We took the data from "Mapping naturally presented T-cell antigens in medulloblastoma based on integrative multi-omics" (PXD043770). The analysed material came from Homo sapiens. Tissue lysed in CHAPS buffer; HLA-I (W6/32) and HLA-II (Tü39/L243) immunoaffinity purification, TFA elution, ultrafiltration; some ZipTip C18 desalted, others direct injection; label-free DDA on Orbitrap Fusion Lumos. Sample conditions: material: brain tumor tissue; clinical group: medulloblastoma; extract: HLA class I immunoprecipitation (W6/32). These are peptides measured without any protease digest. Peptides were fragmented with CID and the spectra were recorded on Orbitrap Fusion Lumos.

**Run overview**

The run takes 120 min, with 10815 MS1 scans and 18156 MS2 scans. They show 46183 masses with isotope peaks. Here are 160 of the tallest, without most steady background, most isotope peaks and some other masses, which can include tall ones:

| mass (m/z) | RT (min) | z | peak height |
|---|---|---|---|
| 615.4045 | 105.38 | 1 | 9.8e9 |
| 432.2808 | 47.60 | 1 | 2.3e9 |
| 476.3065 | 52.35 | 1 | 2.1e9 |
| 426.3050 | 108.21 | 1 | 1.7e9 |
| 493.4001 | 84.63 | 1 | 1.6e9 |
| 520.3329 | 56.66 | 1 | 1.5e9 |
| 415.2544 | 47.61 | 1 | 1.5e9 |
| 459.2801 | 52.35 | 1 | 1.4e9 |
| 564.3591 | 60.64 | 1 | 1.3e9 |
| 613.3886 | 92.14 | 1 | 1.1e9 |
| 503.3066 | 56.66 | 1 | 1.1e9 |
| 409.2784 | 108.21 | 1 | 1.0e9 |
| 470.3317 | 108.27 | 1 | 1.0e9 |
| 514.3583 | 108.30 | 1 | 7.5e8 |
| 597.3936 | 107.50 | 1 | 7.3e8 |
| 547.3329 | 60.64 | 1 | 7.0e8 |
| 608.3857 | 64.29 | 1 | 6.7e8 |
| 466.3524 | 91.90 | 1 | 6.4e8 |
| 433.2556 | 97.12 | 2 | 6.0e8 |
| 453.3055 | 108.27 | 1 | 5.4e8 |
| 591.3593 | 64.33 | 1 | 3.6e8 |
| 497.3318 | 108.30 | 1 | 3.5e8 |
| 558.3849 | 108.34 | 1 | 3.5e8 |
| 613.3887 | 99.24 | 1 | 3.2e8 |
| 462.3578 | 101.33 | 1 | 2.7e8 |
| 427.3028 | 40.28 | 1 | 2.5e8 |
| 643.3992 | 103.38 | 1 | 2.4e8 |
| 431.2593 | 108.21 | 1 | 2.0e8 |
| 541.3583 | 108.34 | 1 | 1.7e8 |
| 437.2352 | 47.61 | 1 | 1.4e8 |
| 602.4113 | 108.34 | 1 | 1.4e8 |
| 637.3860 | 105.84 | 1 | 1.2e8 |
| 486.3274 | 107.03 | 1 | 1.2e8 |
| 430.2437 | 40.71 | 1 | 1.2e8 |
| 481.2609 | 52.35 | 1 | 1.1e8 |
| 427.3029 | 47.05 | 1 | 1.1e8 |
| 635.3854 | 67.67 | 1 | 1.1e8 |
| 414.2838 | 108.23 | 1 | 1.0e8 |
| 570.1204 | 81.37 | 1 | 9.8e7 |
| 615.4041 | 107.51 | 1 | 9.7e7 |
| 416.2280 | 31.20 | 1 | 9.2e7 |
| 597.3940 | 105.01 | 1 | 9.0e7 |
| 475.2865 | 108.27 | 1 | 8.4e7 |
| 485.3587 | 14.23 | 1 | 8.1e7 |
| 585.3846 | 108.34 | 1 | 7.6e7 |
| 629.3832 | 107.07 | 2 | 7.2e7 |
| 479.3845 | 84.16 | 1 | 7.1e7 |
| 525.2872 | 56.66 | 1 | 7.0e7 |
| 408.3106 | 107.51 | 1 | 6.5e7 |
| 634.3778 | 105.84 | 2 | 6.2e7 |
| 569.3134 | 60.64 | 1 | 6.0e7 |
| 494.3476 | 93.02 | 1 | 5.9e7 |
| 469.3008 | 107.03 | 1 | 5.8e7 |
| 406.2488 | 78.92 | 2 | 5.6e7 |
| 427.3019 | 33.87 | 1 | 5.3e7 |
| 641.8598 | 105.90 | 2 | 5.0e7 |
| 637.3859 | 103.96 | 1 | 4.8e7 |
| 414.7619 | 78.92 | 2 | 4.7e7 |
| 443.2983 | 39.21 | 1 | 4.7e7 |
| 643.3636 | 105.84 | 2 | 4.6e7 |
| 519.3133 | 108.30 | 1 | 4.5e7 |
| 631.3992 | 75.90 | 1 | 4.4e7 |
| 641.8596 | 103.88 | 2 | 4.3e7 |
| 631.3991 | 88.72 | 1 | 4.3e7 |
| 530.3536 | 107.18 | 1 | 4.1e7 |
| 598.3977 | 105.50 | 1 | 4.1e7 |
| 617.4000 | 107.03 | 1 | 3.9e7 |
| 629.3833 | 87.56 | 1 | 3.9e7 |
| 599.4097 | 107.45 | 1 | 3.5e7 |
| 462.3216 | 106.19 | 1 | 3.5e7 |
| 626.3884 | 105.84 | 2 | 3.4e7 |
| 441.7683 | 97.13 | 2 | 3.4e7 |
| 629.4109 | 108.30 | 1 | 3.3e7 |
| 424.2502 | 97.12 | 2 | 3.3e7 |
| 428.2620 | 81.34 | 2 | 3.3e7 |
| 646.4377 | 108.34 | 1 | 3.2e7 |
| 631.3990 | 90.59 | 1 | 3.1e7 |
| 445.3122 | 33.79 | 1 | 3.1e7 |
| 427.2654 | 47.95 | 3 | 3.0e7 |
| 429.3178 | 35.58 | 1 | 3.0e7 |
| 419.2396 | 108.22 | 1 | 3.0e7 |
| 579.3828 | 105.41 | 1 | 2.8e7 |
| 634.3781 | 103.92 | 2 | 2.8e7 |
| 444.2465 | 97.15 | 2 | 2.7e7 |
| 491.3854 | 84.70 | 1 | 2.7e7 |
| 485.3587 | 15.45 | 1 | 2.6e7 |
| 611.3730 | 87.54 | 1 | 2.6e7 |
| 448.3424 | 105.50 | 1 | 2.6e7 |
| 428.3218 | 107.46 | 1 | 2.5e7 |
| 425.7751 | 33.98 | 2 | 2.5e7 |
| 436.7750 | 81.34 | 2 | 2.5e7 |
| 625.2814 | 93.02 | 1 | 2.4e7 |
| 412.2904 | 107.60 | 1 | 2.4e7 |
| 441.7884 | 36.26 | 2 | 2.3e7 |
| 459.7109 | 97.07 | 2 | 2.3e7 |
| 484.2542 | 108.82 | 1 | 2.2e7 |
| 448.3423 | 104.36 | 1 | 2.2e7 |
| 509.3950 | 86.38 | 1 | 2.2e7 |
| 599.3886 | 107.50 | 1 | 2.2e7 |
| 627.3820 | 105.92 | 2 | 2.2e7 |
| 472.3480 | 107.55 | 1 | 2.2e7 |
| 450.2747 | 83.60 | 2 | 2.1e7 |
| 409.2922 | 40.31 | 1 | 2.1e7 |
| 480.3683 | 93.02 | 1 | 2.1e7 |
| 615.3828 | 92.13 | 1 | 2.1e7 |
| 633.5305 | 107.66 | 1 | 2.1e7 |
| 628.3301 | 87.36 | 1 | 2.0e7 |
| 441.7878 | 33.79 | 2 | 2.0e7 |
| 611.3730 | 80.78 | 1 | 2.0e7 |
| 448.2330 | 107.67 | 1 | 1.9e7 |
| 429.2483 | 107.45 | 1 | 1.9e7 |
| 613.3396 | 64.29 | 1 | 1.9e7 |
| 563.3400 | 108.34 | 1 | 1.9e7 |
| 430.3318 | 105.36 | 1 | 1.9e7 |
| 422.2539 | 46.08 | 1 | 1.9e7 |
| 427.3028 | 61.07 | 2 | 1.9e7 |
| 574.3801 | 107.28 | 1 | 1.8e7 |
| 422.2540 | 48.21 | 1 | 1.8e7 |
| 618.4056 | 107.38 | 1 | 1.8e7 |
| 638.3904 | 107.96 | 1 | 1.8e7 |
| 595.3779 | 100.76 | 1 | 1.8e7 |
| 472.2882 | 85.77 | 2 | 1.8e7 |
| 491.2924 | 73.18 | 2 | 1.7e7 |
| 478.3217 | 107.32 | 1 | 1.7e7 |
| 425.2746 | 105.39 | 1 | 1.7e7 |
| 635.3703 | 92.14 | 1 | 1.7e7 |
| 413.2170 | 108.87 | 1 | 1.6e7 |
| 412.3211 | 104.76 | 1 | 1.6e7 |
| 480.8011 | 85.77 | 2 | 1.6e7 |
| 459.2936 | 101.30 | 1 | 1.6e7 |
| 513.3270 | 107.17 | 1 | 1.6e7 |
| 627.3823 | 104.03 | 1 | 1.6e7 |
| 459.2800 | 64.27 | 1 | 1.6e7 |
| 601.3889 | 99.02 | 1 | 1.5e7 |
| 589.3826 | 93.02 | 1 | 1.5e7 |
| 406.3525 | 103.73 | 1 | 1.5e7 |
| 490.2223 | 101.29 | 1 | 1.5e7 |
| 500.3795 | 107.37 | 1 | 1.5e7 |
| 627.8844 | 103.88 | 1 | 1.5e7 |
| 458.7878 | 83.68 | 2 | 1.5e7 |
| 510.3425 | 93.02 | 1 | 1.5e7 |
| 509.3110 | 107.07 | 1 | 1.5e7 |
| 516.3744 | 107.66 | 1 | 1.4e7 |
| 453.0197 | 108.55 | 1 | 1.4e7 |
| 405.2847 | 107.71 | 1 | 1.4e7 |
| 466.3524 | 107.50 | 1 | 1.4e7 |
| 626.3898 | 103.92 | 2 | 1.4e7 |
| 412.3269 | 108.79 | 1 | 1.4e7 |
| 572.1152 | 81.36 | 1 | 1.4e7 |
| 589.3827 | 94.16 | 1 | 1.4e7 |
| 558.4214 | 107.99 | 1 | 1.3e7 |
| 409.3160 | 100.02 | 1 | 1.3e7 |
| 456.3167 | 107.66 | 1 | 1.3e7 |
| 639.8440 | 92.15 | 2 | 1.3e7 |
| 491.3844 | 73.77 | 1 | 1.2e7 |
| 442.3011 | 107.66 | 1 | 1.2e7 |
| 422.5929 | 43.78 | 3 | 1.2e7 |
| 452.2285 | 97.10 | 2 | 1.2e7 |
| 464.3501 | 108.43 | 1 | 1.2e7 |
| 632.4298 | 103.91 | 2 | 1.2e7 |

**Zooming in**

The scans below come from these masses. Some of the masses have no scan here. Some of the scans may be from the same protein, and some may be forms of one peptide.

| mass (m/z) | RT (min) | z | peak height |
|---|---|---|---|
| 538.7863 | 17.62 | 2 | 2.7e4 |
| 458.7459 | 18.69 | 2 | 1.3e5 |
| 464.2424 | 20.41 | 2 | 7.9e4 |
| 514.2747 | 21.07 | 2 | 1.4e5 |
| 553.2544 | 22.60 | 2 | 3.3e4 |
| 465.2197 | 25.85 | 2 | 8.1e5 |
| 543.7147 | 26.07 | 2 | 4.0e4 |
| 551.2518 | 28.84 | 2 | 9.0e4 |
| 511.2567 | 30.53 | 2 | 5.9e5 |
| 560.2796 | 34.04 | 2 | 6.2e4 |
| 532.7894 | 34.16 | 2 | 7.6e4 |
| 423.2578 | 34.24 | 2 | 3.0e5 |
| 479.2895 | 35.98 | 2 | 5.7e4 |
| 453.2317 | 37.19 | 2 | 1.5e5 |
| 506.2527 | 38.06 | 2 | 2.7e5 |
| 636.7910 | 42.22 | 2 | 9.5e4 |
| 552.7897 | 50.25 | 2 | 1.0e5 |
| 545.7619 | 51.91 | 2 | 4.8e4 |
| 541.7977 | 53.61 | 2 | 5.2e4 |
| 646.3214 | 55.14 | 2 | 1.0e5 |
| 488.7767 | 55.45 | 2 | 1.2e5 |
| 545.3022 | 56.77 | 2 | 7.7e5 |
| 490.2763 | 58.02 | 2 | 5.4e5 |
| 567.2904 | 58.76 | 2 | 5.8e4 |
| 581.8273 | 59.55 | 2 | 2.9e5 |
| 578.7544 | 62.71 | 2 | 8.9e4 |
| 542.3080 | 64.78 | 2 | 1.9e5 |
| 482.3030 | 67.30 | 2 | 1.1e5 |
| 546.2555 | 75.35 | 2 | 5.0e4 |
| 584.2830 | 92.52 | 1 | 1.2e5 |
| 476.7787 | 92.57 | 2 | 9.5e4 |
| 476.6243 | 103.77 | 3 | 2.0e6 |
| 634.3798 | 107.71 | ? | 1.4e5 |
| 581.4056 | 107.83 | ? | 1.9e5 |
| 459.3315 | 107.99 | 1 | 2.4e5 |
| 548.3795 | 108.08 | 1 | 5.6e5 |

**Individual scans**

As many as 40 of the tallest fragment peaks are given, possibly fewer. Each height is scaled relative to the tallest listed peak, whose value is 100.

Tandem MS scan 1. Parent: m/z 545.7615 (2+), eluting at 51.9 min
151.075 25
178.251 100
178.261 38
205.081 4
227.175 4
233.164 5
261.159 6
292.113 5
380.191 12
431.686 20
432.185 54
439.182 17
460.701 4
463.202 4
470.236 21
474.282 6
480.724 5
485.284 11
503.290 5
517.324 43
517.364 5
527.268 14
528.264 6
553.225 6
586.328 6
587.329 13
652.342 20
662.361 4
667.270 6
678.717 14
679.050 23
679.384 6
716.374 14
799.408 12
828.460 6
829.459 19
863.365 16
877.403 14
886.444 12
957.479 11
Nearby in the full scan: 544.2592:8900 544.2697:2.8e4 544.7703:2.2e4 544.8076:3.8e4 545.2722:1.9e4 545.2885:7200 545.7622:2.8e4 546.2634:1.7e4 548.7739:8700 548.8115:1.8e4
Peak assignments:
* 205.081 = y2
* 292.113 = y3
* 439.182 = y4
* 553.225 = y5
* 667.270 = y6
* 877.403 = y8
* 652.342 = b6
* 799.408 = b7
* 886.444 = b8
* 957.479 = b9
Sequences that fit:
1. NVPLNNFSAD (0.99)
Protein: NADH dehydrogenase [ubiquinone] 1 alpha subcomplex subunit 2 (NDUFA2, O43678)

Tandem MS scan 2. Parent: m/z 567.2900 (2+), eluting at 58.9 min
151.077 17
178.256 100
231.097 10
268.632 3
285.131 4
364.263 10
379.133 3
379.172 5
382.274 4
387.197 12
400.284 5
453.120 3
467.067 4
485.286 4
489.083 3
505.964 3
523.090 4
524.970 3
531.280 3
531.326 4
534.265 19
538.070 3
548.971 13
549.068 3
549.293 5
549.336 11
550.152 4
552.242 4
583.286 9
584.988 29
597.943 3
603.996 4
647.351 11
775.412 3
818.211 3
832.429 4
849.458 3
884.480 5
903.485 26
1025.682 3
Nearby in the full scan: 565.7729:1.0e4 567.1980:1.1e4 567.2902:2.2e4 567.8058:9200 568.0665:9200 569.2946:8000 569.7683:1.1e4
Peak assignments:
* 231.097 = y2
* 387.197 = y3
* 534.265 = y4
* 647.351 = y5
* 775.412 = y6
* 832.429 = y7
* 903.485 = b8
* 583.286 = b6-NH3
Sequences that fit:
1. GPFGQIFRPD (0.50)
2. GPFGQLFRPD (0.50)
Mass alone cannot separate the I and L versions.
Protein: Tubulin beta chain (TUBB, P07437) (or a close relative)

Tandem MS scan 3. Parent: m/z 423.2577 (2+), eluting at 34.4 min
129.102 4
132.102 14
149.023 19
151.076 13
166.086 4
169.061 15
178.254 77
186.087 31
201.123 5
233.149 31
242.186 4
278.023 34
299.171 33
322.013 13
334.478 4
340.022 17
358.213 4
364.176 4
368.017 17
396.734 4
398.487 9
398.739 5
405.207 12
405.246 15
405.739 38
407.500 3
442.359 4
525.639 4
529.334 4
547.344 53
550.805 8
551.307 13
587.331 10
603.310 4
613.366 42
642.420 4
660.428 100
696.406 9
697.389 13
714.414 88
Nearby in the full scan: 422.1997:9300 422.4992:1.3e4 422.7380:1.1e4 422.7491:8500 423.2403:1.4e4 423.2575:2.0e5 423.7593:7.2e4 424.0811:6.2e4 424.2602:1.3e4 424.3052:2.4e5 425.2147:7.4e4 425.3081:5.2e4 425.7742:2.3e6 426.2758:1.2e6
Peak assignments:
* 132.102 = y1
* 233.149 = y2
* 547.344 = y5
* 660.428 = y6
* 186.087 = b2
* 299.171 = b3
* 613.366 = b6
* 714.414 = b7
* 529.334 = y5-H2O
* 642.420 = y6-H2O
* 169.061 = b2-NH3
* 696.406 = b7-H2O
* 697.389 = b7-NH3
* 201.123 = int. VT
* 242.186 = int. LK
Sequences that fit:
1. GQLKSVTI (0.90)
Protein: DnaJ homolog subfamily B member 2 (DNAJB2, P25686)

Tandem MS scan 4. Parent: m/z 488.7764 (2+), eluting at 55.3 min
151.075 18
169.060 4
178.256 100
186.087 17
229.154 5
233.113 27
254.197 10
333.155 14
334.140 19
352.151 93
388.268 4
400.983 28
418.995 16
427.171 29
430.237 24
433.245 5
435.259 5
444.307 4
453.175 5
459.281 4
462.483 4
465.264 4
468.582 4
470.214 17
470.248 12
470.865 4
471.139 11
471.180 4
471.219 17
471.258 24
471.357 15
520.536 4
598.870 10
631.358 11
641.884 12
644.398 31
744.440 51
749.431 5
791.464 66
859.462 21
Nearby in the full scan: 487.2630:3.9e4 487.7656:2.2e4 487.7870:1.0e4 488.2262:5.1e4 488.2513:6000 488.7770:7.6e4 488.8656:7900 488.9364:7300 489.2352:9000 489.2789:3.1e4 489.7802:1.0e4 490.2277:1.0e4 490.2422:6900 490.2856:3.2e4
Peak assignments:
* 233.113 = y2
* 459.281 = y4
* 644.398 = y6
* 791.464 = y7
* 186.087 = b2
* 333.155 = b3
* 631.358 = b6
* 744.440 = b7
* 859.462 = b8
* 430.237 = b8^2
* 169.060 = b2-NH3
Sequences that fit:
1. GQFGKILDV (0.99)
Protein: RNA binding protein fox-1 homolog 1 (RBFOX1, Q9NWB1) (or a close relative)

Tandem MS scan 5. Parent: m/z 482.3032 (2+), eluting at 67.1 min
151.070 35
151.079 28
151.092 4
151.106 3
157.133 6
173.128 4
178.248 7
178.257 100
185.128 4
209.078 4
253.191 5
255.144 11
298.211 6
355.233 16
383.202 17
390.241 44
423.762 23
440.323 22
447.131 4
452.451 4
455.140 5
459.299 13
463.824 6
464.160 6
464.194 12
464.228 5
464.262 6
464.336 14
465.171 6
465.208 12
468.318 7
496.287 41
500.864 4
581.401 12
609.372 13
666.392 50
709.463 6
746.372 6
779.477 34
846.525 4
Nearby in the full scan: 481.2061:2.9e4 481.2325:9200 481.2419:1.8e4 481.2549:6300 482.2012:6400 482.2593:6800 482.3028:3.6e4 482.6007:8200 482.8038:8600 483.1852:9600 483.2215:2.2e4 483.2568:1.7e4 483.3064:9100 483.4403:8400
Peak assignments:
* 255.144 = y2
* 383.202 = y3
* 496.287 = y4
* 609.372 = y5
* 666.392 = y6
* 779.477 = y7
* 390.241 = y7^2
* 185.128 = b2
* 298.211 = b3
* 355.233 = b4
* 468.318 = b5
* 581.401 = b6
* 709.463 = b7
* 846.525 = b8
* 423.762 = b8^2
* 157.133 = a2
* 440.323 = a5
Sequences that fit:
1. ALLGILQHV (0.99)
Protein: NudC domain-containing protein 3 (NUDCD3, Q8IVD9)

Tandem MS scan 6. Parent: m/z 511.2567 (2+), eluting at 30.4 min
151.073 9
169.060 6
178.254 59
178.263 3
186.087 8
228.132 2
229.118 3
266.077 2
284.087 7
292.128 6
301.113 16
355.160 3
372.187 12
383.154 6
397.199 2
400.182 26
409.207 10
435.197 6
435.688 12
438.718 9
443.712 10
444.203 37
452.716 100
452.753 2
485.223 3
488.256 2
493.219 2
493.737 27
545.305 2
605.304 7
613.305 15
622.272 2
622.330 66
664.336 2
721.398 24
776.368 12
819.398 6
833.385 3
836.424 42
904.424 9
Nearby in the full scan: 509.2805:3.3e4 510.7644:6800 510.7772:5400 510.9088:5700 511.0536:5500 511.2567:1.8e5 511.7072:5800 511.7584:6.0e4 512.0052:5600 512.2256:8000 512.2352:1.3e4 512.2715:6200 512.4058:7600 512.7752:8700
Peak assignments:
* 409.207 = y3
* 622.330 = y5
* 721.398 = y6
* 836.424 = y7
* 186.087 = b2
* 301.113 = b3
* 400.182 = b4
* 613.305 = b6
* 776.368 = b7
* 904.424 = b8
* 452.716 = b8^2
* 228.132 = y2-H2O
* 229.118 = y2-NH3
* 605.304 = y5-NH3
* 819.398 = y7-NH3
* 169.060 = b2-NH3
* 284.087 = b3-NH3
* 383.154 = b4-NH3
* 443.712 = b8-H2O^2
* 444.203 = b8-NH3^2
* 372.187 = a4
* 292.128 = int. YQ
Sequences that fit:
1. GQDVGRYQV (0.99)
Protein: Translocon-associated protein subunit delta (SSR4, P51571)

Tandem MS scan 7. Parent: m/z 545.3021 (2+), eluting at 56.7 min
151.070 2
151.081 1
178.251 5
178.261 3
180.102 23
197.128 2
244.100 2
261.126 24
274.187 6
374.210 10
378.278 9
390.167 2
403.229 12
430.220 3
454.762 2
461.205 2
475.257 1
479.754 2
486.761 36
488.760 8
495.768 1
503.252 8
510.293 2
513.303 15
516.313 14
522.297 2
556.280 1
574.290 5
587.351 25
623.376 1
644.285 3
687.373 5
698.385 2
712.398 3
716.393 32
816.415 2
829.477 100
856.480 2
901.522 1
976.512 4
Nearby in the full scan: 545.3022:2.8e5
Peak assignments:
* 274.187 = y2
* 403.229 = y3
* 516.313 = y4
* 587.351 = y5
* 716.393 = y6
* 829.477 = y7
* 976.512 = y8
* 488.760 = y8^2
* 261.126 = b2
* 374.210 = b3
* 503.252 = b4
* 574.290 = b5
* 687.373 = b6
* 816.415 = b7
* 486.761 = b8^2
* 698.385 = y6-H2O
* 479.754 = y8-H2O^2
* 197.128 = b2-CH4SO
* 510.293 = b5-CH4SO
* 556.280 = b5-H2O
* 623.376 = b6-CH4SO
* 475.257 = a4
* 513.303 = precursor-CH4SO^2
* 390.167 = int. M[+15.9949]LE
* 461.205 = int. M[+15.9949]LEA
Sequences that fit:
1. IM[+15.9949]LEALERV (0.99)
Protein: Putative small nuclear ribonucleoprotein G-like protein 15 (SNRPGP15, A8MWD9) (or a close relative)

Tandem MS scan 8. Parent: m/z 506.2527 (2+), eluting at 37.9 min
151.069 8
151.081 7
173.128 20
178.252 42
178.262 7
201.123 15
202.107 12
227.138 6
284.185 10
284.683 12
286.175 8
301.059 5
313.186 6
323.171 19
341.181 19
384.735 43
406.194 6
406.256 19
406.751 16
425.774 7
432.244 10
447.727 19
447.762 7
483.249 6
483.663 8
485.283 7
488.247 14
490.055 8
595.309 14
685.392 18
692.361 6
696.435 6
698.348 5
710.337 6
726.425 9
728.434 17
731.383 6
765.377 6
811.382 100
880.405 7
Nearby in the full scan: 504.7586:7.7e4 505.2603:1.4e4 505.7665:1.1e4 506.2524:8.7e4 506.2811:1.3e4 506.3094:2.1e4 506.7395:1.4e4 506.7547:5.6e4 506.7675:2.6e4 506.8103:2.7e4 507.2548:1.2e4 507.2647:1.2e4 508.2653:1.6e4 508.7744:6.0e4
Peak assignments:
* 432.244 = y4
* 595.309 = y5
* 710.337 = y6
* 811.382 = y7
* 406.194 = y7^2
* 201.123 = b2
* 765.377 = b7
* 880.405 = b8
* 173.128 = a2
Sequences that fit:
1. TVTDYGKDL (0.99)
Protein: Apolipoprotein A-II (APOA2, P02652)

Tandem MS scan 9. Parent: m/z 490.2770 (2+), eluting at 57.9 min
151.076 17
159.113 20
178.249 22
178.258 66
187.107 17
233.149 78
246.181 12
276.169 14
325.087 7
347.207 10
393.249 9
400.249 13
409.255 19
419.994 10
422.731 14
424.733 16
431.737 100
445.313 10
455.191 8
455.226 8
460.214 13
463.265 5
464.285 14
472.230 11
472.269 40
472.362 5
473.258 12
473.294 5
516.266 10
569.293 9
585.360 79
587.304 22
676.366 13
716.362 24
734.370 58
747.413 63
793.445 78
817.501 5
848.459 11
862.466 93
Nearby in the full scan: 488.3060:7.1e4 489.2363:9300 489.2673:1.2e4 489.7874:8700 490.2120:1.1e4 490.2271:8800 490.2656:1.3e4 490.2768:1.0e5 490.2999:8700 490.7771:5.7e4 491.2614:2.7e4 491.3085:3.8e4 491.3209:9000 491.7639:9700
Peak assignments:
* 246.181 = y2
* 393.249 = y3
* 464.285 = y4
* 793.445 = y7
* 187.107 = b2
* 516.266 = b5
* 587.304 = b6
* 734.370 = b7
* 862.466 = b8
* 431.737 = b8^2
* 569.293 = b6-H2O
* 716.362 = b7-H2O
* 422.731 = b8-H2O^2
* 159.113 = a2
* 276.169 = int. FK
* 347.207 = int. AFK
Sequences that fit:
1. SVTDLAFKV (0.99)
Protein: Histone deacetylase 7 (HDAC7, Q8WUI4)

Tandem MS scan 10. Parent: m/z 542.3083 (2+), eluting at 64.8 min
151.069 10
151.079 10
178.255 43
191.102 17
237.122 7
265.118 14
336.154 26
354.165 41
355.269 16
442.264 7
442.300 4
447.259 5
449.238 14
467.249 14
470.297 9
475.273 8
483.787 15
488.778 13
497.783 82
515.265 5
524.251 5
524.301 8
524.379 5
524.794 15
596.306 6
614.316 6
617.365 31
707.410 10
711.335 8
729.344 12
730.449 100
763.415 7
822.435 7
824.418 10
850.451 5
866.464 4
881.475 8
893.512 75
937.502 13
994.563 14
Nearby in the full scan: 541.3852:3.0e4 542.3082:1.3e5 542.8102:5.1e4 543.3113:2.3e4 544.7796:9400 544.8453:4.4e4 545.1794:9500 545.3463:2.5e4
Peak assignments:
* 191.102 = y2
* 354.165 = y3
* 467.249 = y4
* 614.316 = y5
* 729.344 = y6
* 355.269 = b3
* 470.297 = b4
* 617.365 = b5
* 730.449 = b6
* 893.512 = b7
* 447.259 = b7^2
* 994.563 = b8
* 497.783 = b8^2
* 336.154 = y3-H2O
* 449.238 = y4-H2O
* 596.306 = y5-H2O
* 711.335 = y6-H2O
* 824.418 = y7-H2O
* 937.502 = y8-H2O
* 488.778 = b8-H2O^2
* 442.300 = a4
* 237.122 = int. YT-CO
* 265.118 = int. YT
Sequences that fit:
1. KIIDFIYTA (0.99)
Protein: Kelch-like protein 9 (KLHL9, Q9P2J3) (or a close relative)

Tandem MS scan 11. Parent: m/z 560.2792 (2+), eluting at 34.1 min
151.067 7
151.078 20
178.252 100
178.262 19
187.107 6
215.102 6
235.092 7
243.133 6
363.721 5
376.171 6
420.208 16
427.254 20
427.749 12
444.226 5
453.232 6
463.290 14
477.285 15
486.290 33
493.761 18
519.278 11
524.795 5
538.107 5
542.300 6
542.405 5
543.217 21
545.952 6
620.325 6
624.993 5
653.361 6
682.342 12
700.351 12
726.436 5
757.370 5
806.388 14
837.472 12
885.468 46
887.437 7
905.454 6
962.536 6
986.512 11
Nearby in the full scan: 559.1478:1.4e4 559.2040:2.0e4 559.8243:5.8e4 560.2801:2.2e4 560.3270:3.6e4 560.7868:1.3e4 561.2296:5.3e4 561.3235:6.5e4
Peak assignments:
* 235.092 = y2
* 420.208 = y4
* 519.278 = y5
* 620.325 = y6
* 806.388 = y8
* 905.454 = y9
* 453.232 = y9^2
* 215.102 = b2
* 700.351 = b7
* 757.370 = b8
* 885.468 = b9
* 986.512 = b10
* 493.761 = b10^2
* 887.437 = y9-H2O
* 444.226 = y9-H2O^2
* 682.342 = b7-H2O
* 187.107 = a2
Sequences that fit:
1. DVVGETVGKTD (0.99)
Protein: Microtubule-associated protein 4 (MAP4, P27816)

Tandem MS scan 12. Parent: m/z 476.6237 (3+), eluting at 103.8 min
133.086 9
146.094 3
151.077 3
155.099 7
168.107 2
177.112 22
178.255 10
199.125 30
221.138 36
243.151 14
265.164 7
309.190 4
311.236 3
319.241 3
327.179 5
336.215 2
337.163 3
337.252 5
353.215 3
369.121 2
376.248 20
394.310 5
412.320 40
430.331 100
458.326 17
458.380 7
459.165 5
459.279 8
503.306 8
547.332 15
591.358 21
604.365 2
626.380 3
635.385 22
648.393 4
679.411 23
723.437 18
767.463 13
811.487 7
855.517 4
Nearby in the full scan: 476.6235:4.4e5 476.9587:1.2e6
Peak assignments: no ion series assigned
Sequences that fit: unknown

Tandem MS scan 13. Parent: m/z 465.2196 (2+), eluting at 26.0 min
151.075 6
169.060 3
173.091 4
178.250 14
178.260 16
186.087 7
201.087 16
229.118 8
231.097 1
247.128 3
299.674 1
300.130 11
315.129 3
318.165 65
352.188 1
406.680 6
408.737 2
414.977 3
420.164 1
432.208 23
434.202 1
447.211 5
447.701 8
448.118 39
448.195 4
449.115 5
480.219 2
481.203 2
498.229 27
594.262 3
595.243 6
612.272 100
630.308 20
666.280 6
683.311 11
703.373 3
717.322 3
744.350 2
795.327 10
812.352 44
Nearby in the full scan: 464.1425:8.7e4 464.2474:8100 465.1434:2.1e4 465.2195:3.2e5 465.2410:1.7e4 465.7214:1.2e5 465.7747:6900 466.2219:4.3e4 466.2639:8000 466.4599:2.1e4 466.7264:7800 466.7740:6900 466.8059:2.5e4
Peak assignments:
* 247.128 = y2
* 318.165 = y3
* 432.208 = y4
* 630.308 = y6
* 744.350 = y7
* 186.087 = b2
* 300.130 = b3
* 498.229 = b5
* 612.272 = b6
* 683.311 = b7
* 812.352 = b8
* 229.118 = y2-H2O
* 169.060 = b2-NH3
* 480.219 = b5-H2O
* 481.203 = b5-NH3
* 594.262 = b6-H2O
* 595.243 = b6-NH3
* 666.280 = b7-NH3
* 795.327 = b8-NH3
* 173.091 = int. AE-CO
* 201.087 = int. AE
* 315.129 = int. NAE
Sequences that fit:
1. GQNPTNAEV (0.99)
Protein: Myosin light polypeptide 6 (MYL6, P60660) (or a close relative)

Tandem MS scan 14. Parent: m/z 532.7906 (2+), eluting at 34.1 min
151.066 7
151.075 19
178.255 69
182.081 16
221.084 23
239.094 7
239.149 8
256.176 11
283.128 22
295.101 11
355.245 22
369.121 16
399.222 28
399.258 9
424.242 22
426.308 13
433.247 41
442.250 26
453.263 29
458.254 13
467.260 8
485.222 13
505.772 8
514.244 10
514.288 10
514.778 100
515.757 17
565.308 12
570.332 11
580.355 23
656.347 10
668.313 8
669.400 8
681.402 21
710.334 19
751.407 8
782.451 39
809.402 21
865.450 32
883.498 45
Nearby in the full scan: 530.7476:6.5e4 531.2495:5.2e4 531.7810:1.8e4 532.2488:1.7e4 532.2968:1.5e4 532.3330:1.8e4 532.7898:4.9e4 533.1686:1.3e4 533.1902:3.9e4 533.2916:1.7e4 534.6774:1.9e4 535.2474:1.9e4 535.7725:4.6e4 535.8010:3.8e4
Peak assignments:
* 182.081 = y1
* 283.128 = y2
* 485.222 = y4
* 710.334 = y6
* 809.402 = y7
* 256.176 = b2
* 355.245 = b3
* 580.355 = b5
* 681.402 = b6
* 782.451 = b7
* 883.498 = b8
* 442.250 = b8^2
* 239.149 = b2-NH3
* 433.247 = b8-H2O^2
Sequences that fit:
1. VRVPQTTTY (0.99)
Protein: Activating transcription factor 7-interacting protein 1 (ATF7IP, Q6VMQ6)
Probable co-eluting peptide: AQNSVRLNY, charge 2, m/z 532.78; its peaks: y4 565.308, b6 656.347, y6 751.407, y7 865.450

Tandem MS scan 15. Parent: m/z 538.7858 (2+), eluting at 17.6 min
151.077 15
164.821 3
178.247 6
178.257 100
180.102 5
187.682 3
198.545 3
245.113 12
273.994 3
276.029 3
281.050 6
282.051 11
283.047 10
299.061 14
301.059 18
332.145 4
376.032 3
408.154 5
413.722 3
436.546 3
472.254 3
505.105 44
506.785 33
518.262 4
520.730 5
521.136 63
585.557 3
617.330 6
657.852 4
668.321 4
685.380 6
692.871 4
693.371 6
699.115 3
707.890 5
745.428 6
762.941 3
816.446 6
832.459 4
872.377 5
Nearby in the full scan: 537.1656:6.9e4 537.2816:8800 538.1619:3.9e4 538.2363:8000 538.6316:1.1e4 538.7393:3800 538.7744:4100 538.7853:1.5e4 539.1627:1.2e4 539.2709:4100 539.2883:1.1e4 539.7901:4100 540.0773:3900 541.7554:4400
Peak assignments:
* 245.113 = y2
* 332.145 = y3
* 816.446 = y7
* 518.262 = b4
* 617.330 = b5
* 745.428 = b6
* 832.459 = b7
* 506.785 = precursor-CH4SO^2
Sequences that fit:
1. LM[+15.9949]EKVKSPE (0.90)
Protein: Apolipoprotein A-II (APOA2, P02652)

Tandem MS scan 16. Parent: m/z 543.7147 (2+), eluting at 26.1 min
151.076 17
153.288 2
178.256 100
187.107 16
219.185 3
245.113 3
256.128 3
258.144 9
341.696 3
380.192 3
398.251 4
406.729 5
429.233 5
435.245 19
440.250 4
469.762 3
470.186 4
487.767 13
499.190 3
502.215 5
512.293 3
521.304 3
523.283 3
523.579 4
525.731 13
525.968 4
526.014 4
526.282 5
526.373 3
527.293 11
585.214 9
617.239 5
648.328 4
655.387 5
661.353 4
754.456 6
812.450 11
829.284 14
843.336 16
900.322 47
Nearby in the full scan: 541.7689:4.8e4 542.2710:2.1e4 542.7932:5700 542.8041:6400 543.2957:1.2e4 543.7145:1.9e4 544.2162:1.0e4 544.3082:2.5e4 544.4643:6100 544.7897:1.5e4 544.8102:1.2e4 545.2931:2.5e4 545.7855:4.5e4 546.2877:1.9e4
Peak assignments:
* 187.107 = y2
* 258.144 = y3
* 502.215 = y5
* 617.239 = y6
* 843.336 = y8
* 470.186 = b5
* 585.214 = b6
* 829.284 = b8
* 900.322 = b9
Sequences that fit:
1. GGEPEDDEAPA (0.99)
Protein: Cell growth-regulating nucleolar protein (LYAR, Q9NX58)

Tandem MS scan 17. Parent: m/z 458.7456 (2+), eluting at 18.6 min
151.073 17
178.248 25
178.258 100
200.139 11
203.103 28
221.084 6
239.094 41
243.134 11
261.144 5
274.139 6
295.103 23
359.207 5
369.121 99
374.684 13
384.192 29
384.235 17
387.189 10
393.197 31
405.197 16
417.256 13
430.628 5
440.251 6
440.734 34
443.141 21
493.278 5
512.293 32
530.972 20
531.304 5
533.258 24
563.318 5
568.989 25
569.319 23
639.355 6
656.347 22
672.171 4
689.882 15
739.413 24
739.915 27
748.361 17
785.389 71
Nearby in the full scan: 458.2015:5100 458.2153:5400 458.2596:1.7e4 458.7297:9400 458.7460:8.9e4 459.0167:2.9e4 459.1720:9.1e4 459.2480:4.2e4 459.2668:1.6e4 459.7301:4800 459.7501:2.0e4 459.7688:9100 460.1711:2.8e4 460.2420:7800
Peak assignments:
* 261.144 = y2
* 405.197 = y4
* 533.258 = y5
* 384.235 = b3
* 512.293 = b4
* 569.319 = b5
* 656.347 = b6
* 785.389 = b7
* 393.197 = b7^2
* 243.134 = y2-H2O
* 387.189 = y4-H2O
* 384.192 = b7-H2O^2
Sequences that fit:
1. RQVQGSEI (0.85)
Protein: Vacuolar protein sorting-associated protein 28 homolog (VPS28, Q9UK41)

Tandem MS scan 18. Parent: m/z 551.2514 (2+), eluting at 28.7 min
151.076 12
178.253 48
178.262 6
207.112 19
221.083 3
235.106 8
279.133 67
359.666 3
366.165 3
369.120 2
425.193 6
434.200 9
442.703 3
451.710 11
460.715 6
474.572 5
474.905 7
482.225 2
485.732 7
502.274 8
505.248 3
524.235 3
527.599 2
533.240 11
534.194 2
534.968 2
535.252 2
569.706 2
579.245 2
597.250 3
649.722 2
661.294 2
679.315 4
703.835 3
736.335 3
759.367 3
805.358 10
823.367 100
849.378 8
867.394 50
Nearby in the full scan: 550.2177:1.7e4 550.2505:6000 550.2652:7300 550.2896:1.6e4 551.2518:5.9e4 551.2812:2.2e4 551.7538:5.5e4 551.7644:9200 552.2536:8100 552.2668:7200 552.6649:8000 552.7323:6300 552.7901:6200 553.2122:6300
Peak assignments:
* 279.133 = y2
* 366.165 = y3
* 597.250 = y6
* 867.394 = y9
* 434.200 = y9^2
* 235.106 = b2
* 505.248 = b5
* 679.315 = b7
* 736.335 = b8
* 823.367 = b9
* 460.715 = b10^2
* 579.245 = y6-H2O
* 849.378 = y9-H2O
* 425.193 = y9-H2O^2
* 359.666 = b8-H2O^2
* 805.358 = b9-H2O
* 451.710 = b10-H2O^2
* 207.112 = a2
Sequences that fit:
1. SFGGRSSGSPY (0.99)
Protein: Heterogeneous nuclear ribonucleoprotein A3 (HNRNPA3, P51991)

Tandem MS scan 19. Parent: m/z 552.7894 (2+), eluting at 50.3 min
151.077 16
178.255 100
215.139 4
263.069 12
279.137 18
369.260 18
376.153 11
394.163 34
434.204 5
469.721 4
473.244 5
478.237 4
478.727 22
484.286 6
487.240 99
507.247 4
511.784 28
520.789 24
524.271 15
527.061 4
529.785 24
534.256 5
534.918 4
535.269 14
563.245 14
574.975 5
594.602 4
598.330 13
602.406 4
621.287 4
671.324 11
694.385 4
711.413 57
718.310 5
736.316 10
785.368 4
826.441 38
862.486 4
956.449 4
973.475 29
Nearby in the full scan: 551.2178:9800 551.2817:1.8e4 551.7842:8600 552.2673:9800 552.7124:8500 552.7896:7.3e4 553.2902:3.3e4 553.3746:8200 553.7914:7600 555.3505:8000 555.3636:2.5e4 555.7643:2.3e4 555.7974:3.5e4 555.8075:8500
Peak assignments:
* 279.137 = y2
* 394.163 = y3
* 507.247 = y4
* 621.287 = y5
* 736.316 = y6
* 369.260 = b3
* 484.286 = b4
* 598.330 = b5
* 711.413 = b6
* 826.441 = b7
* 973.475 = b8
* 487.240 = b8^2
* 215.139 = y2-CH4SO
* 376.153 = y3-H2O
* 718.310 = y6-H2O
* 694.385 = b6-NH3
* 956.449 = b8-NH3
* 478.237 = b8-H2O^2
* 478.727 = b8-NH3^2
* 520.789 = precursor-CH4SO^2
* 263.069 = int. DM[+15.9949]
Sequences that fit:
1. RLVDNIDM[+15.9949]I (0.99)
Protein: Protein BEX5 (BEX5, Q5H9J7)

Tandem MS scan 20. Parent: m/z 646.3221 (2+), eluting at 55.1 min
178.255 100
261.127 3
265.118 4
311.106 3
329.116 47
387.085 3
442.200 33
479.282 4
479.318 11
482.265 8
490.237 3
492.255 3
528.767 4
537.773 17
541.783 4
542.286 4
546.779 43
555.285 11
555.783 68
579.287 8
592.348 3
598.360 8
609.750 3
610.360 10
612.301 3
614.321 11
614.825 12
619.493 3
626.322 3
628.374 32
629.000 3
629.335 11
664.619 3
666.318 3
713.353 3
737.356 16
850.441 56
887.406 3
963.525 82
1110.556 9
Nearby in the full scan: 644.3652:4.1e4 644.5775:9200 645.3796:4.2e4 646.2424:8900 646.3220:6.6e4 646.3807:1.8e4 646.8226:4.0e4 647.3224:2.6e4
Peak assignments:
* 329.116 = y2
* 442.200 = y3
* 555.285 = y4
* 626.322 = y5
* 713.353 = y6
* 492.255 = b4
* 579.287 = b5
* 666.318 = b6
* 737.356 = b7
* 850.441 = b8
* 963.525 = b9
* 482.265 = b9^2
* 1110.556 = b10
* 555.783 = b10^2
* 265.118 = y2-CH4SO
* 311.106 = y2-H2O
* 546.779 = b10-H2O^2
* 614.321 = precursor-CH4SO^2
* 261.127 = int. LM[+15.9949]
* 614.825 = precursor-CH4SO^2 13C
Sequences that fit:
1. RTFSSSALLM[+15.9949]Y (0.99)
Protein: Laminin subunit alpha-2 (LAMA2, P24043)

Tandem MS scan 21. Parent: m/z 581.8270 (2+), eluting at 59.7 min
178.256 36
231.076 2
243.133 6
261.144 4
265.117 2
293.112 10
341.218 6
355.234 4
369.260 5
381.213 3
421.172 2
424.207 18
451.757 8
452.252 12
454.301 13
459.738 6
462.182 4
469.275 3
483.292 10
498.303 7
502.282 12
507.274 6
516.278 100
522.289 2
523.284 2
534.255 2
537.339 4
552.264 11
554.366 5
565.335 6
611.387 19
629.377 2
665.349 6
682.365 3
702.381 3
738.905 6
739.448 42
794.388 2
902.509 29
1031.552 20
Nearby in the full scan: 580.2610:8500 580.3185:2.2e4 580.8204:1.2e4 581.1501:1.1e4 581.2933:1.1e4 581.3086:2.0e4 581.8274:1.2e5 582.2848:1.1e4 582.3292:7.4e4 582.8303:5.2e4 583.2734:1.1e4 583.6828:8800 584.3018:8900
Peak assignments:
* 261.144 = y2
* 424.207 = y3
* 552.264 = y4
* 665.349 = y5
* 794.388 = y6
* 369.260 = b3
* 498.303 = b4
* 611.387 = b5
* 739.448 = b6
* 902.509 = b7
* 451.757 = b7^2
* 1031.552 = b8
* 516.278 = b8^2
* 243.133 = y2-H2O
* 534.255 = y4-H2O
* 507.274 = b8-H2O^2
* 265.117 = int. YE-CO
* 293.112 = int. YE
* 421.172 = int. QYE
Sequences that fit:
1. RLVEIQYEL (0.99)
Protein: ARF GTPase-activating protein GIT2 (GIT2, Q14161)

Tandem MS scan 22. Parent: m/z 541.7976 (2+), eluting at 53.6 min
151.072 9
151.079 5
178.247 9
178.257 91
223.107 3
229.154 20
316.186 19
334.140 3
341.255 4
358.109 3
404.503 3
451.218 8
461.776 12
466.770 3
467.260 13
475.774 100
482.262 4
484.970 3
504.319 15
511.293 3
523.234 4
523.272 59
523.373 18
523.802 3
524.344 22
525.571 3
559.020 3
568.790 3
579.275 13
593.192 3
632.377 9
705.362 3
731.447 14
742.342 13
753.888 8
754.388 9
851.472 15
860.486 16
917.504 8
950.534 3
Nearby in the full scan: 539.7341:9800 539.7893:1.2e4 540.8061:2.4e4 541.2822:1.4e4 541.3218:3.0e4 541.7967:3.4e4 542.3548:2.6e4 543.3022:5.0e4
Peak assignments:
* 223.107 = y2
* 451.218 = y4
* 579.275 = y5
* 742.342 = y6
* 341.255 = b3
* 504.319 = b4
* 632.377 = b5
* 731.447 = b6
* 860.486 = b7
* 917.504 = b8
* 334.140 = y3-H2O
Sequences that fit:
1. KVLYQVEGF (0.99)
Protein: Unconventional myosin-Ib (MYO1B, O43795)

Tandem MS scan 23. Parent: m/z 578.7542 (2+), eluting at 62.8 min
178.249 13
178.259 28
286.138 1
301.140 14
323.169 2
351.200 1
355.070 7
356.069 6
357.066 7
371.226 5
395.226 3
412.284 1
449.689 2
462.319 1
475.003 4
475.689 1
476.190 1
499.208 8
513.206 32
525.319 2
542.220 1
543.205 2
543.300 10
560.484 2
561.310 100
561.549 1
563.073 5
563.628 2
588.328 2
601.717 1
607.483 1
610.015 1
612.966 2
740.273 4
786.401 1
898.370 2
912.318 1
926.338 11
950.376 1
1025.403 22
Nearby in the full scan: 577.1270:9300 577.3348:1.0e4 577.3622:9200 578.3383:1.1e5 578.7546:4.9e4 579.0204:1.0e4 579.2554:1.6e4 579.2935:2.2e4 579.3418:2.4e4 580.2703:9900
Peak assignments: no ion series assigned
Sequences that fit: unknown

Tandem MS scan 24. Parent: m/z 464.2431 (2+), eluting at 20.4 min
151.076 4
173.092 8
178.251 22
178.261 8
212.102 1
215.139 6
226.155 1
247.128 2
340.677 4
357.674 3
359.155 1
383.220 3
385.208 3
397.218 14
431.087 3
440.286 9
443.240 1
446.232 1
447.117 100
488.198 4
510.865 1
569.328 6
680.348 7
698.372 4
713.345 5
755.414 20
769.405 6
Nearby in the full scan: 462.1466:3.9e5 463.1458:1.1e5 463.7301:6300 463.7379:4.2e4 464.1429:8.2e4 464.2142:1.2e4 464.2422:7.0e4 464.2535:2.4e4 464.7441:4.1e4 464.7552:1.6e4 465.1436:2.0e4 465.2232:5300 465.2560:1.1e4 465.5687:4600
Peak assignments:
* 215.139 = y2
* 440.286 = y4
* 569.328 = y5
* 698.372 = y6
* 769.405 = y7
* 385.208 = y7^2
* 359.155 = b4
* 488.198 = b5
* 713.345 = b7
* 212.102 = b3-H2O
Sequences that fit:
1. ASAEEPKPV (0.99)
Protein: Brain acid soluble protein 1 (BASP1, P80723)

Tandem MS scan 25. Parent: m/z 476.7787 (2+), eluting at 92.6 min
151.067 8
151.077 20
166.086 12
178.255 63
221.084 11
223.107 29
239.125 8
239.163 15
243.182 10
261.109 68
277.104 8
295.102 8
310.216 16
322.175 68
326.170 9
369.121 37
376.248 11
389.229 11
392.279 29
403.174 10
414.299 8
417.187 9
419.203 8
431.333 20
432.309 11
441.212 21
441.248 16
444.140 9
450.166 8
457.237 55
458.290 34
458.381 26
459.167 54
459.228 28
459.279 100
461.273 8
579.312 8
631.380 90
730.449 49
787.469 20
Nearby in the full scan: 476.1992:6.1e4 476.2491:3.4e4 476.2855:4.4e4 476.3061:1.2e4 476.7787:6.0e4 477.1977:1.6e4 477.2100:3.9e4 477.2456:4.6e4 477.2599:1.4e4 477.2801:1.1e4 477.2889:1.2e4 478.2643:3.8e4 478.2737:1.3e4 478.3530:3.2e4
Peak assignments:
* 166.086 = y1
* 223.107 = y2
* 322.175 = y3
* 579.312 = y6
* 461.273 = b4
* 631.380 = b6
* 730.449 = b7
* 787.469 = b8
Sequences that fit:
1. ILFSGIVGF (0.98)
Protein: Guanylate cyclase soluble subunit beta-1 (GUCY1B1, Q02153)

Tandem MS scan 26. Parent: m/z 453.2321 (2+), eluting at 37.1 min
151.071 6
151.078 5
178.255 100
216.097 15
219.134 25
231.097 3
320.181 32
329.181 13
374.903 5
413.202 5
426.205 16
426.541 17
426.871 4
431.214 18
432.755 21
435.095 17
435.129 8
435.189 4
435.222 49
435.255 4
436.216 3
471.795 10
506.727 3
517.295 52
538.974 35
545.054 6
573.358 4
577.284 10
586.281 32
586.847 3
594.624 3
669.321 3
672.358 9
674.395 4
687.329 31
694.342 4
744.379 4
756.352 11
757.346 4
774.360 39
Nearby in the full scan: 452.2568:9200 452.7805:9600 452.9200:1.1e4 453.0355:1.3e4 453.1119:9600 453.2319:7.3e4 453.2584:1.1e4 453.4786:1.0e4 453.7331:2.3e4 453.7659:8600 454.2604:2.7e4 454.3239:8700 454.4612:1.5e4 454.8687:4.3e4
Peak assignments:
* 219.134 = y2
* 320.181 = y3
* 577.284 = y5
* 216.097 = b2
* 329.181 = b3
* 586.281 = b5
* 687.329 = b6
* 774.360 = b7
* 431.214 = y4-H2O
* 672.358 = y6-H2O
* 669.321 = b6-H2O
* 756.352 = b7-H2O
Sequences that fit:
1. SQIQETSI (0.95)
Protein: Microtubule-associated protein 4 (MAP4, P27816)

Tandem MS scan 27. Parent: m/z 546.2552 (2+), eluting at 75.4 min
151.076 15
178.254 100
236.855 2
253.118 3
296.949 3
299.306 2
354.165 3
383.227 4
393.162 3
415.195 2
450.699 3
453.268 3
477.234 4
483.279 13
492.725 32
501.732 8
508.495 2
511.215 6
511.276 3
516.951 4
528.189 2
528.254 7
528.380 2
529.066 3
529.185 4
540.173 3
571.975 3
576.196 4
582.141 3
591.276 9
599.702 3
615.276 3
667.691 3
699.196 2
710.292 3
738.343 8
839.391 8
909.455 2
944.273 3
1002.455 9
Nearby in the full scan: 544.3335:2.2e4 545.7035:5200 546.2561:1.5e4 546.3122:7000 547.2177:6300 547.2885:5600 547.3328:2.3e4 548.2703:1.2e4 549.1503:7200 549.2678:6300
Peak assignments:
* 253.118 = y2
* 354.165 = y3
* 615.276 = y5
* 477.234 = b4
* 591.276 = b5
* 738.343 = b6
* 839.391 = b7
* 1002.455 = b8
Sequences that fit:
1. SLFENFTYA (0.99)
Protein: Tyrosine-protein kinase receptor Tie-1 (TIE1, P35590)

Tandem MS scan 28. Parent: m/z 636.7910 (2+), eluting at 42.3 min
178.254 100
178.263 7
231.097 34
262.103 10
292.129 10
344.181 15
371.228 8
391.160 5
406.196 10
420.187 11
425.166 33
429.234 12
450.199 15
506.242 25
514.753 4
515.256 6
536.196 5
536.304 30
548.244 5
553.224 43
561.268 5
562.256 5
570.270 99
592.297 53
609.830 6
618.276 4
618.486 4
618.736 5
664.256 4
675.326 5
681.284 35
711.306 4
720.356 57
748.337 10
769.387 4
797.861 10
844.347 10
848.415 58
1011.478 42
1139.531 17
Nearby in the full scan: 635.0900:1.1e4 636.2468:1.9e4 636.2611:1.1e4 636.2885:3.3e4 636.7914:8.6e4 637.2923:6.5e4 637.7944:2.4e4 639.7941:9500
Peak assignments:
* 262.103 = y2
* 425.166 = y3
* 553.224 = y4
* 681.284 = y5
* 844.347 = y6
* 429.234 = b4
* 592.297 = b5
* 720.356 = b6
* 848.415 = b7
* 1011.478 = b8
* 1139.531 = b9
* 536.196 = y4-NH3
* 664.256 = y5-NH3
* 292.129 = int. YQ
* 420.187 = int. YQQ
* 548.244 = int. QQYQ
Sequences that fit:
1. LVSEYQQYQD (0.99)
Protein: Tubulin beta chain (TUBB, P07437) (or a close relative)

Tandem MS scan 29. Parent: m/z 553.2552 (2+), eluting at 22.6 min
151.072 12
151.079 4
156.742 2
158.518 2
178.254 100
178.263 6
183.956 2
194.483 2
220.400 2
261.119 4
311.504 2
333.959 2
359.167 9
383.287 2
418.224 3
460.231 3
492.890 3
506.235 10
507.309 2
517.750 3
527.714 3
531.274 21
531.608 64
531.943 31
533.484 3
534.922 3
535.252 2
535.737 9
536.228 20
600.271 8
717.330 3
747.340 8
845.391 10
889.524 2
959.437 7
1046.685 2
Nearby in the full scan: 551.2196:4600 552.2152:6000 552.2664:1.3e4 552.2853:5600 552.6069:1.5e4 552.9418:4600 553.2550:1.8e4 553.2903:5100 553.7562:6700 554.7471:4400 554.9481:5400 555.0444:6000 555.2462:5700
Peak assignments:
* 261.119 = y2
* 600.271 = y5
* 747.340 = y6
* 359.167 = b3
* 506.235 = b4
* 717.330 = b6
* 845.391 = b7
* 959.437 = b8
Sequences that fit:
1. DSRFPNQNQ (0.99)
Protein: Cytochrome c oxidase subunit 6B1 (COX6B1, P14854)

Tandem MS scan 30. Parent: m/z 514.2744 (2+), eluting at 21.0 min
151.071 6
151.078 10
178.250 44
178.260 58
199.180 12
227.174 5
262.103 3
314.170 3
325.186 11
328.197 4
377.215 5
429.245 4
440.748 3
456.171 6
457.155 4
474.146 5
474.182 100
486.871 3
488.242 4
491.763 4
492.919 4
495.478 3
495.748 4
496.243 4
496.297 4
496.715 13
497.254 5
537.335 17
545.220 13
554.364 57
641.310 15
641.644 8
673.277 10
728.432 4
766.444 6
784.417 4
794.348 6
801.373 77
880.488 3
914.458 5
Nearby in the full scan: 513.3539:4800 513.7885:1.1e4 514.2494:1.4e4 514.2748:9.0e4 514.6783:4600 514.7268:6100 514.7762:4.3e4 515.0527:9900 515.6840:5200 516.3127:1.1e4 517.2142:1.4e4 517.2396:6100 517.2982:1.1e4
Peak assignments:
* 262.103 = y2
* 474.182 = y4
* 545.220 = y5
* 673.277 = y6
* 801.373 = y7
* 914.458 = y8
* 227.174 = b2
* 554.364 = b5
* 766.444 = b7
* 880.488 = b8
* 440.748 = b8^2
* 456.171 = y4-H2O
* 457.155 = y4-NH3
* 537.335 = b5-NH3
* 199.180 = a2
* 328.197 = int. KQA
Sequences that fit:
1. ILKQAPDNE (0.99)
Protein: Cell growth-regulating nucleolar protein (LYAR, Q9NX58)

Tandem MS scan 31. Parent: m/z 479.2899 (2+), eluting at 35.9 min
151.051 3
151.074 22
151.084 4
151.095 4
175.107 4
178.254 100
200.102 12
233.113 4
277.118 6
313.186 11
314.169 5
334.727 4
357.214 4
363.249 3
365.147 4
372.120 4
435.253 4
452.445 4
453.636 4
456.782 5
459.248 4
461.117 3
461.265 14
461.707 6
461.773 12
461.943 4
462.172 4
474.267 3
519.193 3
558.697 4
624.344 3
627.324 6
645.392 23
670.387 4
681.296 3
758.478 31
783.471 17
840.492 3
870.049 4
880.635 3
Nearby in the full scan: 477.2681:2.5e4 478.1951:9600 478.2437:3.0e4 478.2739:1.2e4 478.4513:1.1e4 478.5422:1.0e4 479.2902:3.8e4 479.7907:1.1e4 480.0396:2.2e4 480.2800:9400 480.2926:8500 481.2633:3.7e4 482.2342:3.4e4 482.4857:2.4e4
Peak assignments:
* 175.107 = y2
* 645.392 = y6
* 758.478 = y7
* 200.102 = b2
* 313.186 = b3
* 670.387 = b6
* 783.471 = b7
* 840.492 = b8
* 435.253 = y8-NH3^2
Sequences that fit:
1. AQITQKIGV (0.99)
Protein: Ubiquitin-like protein ISG15 (ISG15, P05161)

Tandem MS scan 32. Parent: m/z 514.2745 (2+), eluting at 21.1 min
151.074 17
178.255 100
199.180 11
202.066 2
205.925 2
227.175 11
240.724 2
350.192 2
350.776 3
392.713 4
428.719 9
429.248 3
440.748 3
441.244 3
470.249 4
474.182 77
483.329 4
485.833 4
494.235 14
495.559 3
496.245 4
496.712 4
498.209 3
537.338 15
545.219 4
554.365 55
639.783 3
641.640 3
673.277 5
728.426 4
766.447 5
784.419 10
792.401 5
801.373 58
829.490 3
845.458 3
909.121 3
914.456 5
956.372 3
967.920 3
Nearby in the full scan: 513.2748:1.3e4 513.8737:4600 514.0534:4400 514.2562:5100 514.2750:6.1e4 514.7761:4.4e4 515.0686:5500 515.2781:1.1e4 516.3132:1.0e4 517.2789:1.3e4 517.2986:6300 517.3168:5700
The same precursor as scan 30 and at about the same time. Recurring here: scan 30's b5, b7, b8^2, y4, y5, y6, y7 and y8.
Peak assignments:
* 474.182 = y4
* 545.219 = y5
* 673.277 = y6
* 801.373 = y7
* 914.456 = y8
* 227.175 = b2
* 483.329 = b4
* 554.365 = b5
* 766.447 = b7
* 440.748 = b8^2
* 537.338 = b5-NH3
* 199.180 = a2
Sequences that fit:
1. ILKQAPDNE (0.99)
Protein: Cell growth-regulating nucleolar protein (LYAR, Q9NX58)

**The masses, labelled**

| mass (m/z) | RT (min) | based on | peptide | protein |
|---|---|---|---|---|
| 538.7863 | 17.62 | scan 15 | LM[+15.9949]EKVKSPE | APOA2 |
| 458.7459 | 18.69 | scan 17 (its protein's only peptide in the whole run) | RQVQGSEI | VPS28 (rests on one peptide) |
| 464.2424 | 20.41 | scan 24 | ASAEEPKPV | BASP1 |
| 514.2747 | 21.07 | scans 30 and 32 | ILKQAPDNE | LYAR |
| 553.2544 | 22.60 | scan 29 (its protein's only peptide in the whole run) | DSRFPNQNQ | COX6B1 (rests on one peptide) |
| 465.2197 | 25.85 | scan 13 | GQNPTNAEV | MYL6 (or a close relative) |
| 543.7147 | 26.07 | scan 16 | GGEPEDDEAPA | LYAR |
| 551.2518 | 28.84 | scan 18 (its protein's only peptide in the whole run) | SFGGRSSGSPY | HNRNPA3 (rests on one peptide) |
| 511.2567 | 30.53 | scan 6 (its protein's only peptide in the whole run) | GQDVGRYQV | SSR4 (rests on one peptide) |
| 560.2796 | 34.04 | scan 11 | DVVGETVGKTD | MAP4 |
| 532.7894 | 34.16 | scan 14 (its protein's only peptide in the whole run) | VRVPQTTTY | ATF7IP (rests on one peptide) |
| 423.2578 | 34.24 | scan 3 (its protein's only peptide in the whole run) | GQLKSVTI | DNAJB2 (rests on one peptide) |
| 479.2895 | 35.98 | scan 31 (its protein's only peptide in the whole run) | AQITQKIGV | ISG15 (rests on one peptide) |
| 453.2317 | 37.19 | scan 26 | SQIQETSI | MAP4 |
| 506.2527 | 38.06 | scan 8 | TVTDYGKDL | APOA2 |
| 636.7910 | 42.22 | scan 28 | LVSEYQQYQD | TUBB (or a close relative) |
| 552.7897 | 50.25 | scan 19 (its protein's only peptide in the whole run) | RLVDNIDM[+15.9949]I | BEX5 (rests on one peptide) |
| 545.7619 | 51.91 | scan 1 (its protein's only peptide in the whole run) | NVPLNNFSAD | NDUFA2 (rests on one peptide) |
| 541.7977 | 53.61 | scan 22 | KVLYQVEGF | MYO1B |
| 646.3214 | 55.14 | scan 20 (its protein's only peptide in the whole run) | RTFSSSALLM[+15.9949]Y | LAMA2 (rests on one peptide) |
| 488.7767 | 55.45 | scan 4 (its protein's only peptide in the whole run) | GQFGKILDV | RBFOX1 (or a close relative) (rests on one peptide) |
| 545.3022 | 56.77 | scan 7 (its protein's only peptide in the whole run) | IM[+15.9949]LEALERV | SNRPGP15 (or a close relative) (rests on one peptide) |
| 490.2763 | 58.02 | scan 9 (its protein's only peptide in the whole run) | SVTDLAFKV | HDAC7 (rests on one peptide) |
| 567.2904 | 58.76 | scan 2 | GPFGQIFRPD (I or L uncertain) | TUBB (or a close relative) |
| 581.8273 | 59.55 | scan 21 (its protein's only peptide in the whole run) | RLVEIQYEL | GIT2 (rests on one peptide) |
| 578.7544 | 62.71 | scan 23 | unassigned | - |
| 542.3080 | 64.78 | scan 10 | KIIDFIYTA | KLHL9 (or a close relative) |
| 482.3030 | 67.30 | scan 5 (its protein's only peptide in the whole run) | ALLGILQHV | NUDCD3 (rests on one peptide) |
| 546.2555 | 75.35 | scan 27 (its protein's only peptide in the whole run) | SLFENFTYA | TIE1 (rests on one peptide) |
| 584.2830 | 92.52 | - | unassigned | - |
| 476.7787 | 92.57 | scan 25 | ILFSGIVGF | GUCY1B1 |
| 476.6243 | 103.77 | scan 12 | unassigned | - |
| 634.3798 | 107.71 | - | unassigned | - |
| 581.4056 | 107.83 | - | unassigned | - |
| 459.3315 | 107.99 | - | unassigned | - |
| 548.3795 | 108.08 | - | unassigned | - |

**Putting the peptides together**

- Scans 2 and 28: 2 peptides of Tubulin beta chain (TUBB, P07437). These scans cover residues 79-88 and 418-427 of its 444 residues. Each could also come from a close relative.
- Scans 8 and 15: 2 peptides of Apolipoprotein A-II (APOA2, P02652). These scans cover residues 40-56 of its 100 residues.
- Scans 11 and 26: 2 peptides of Microtubule-associated protein 4 (MAP4, P27816). These scans cover residues 36-46 and 1145-1152 of its 1152 residues.
- Scans 16, 30 and 32: 2 peptides of Cell growth-regulating nucleolar protein (LYAR, Q9NX58). These scans cover residues 295-305 and 318-326 of its 379 residues.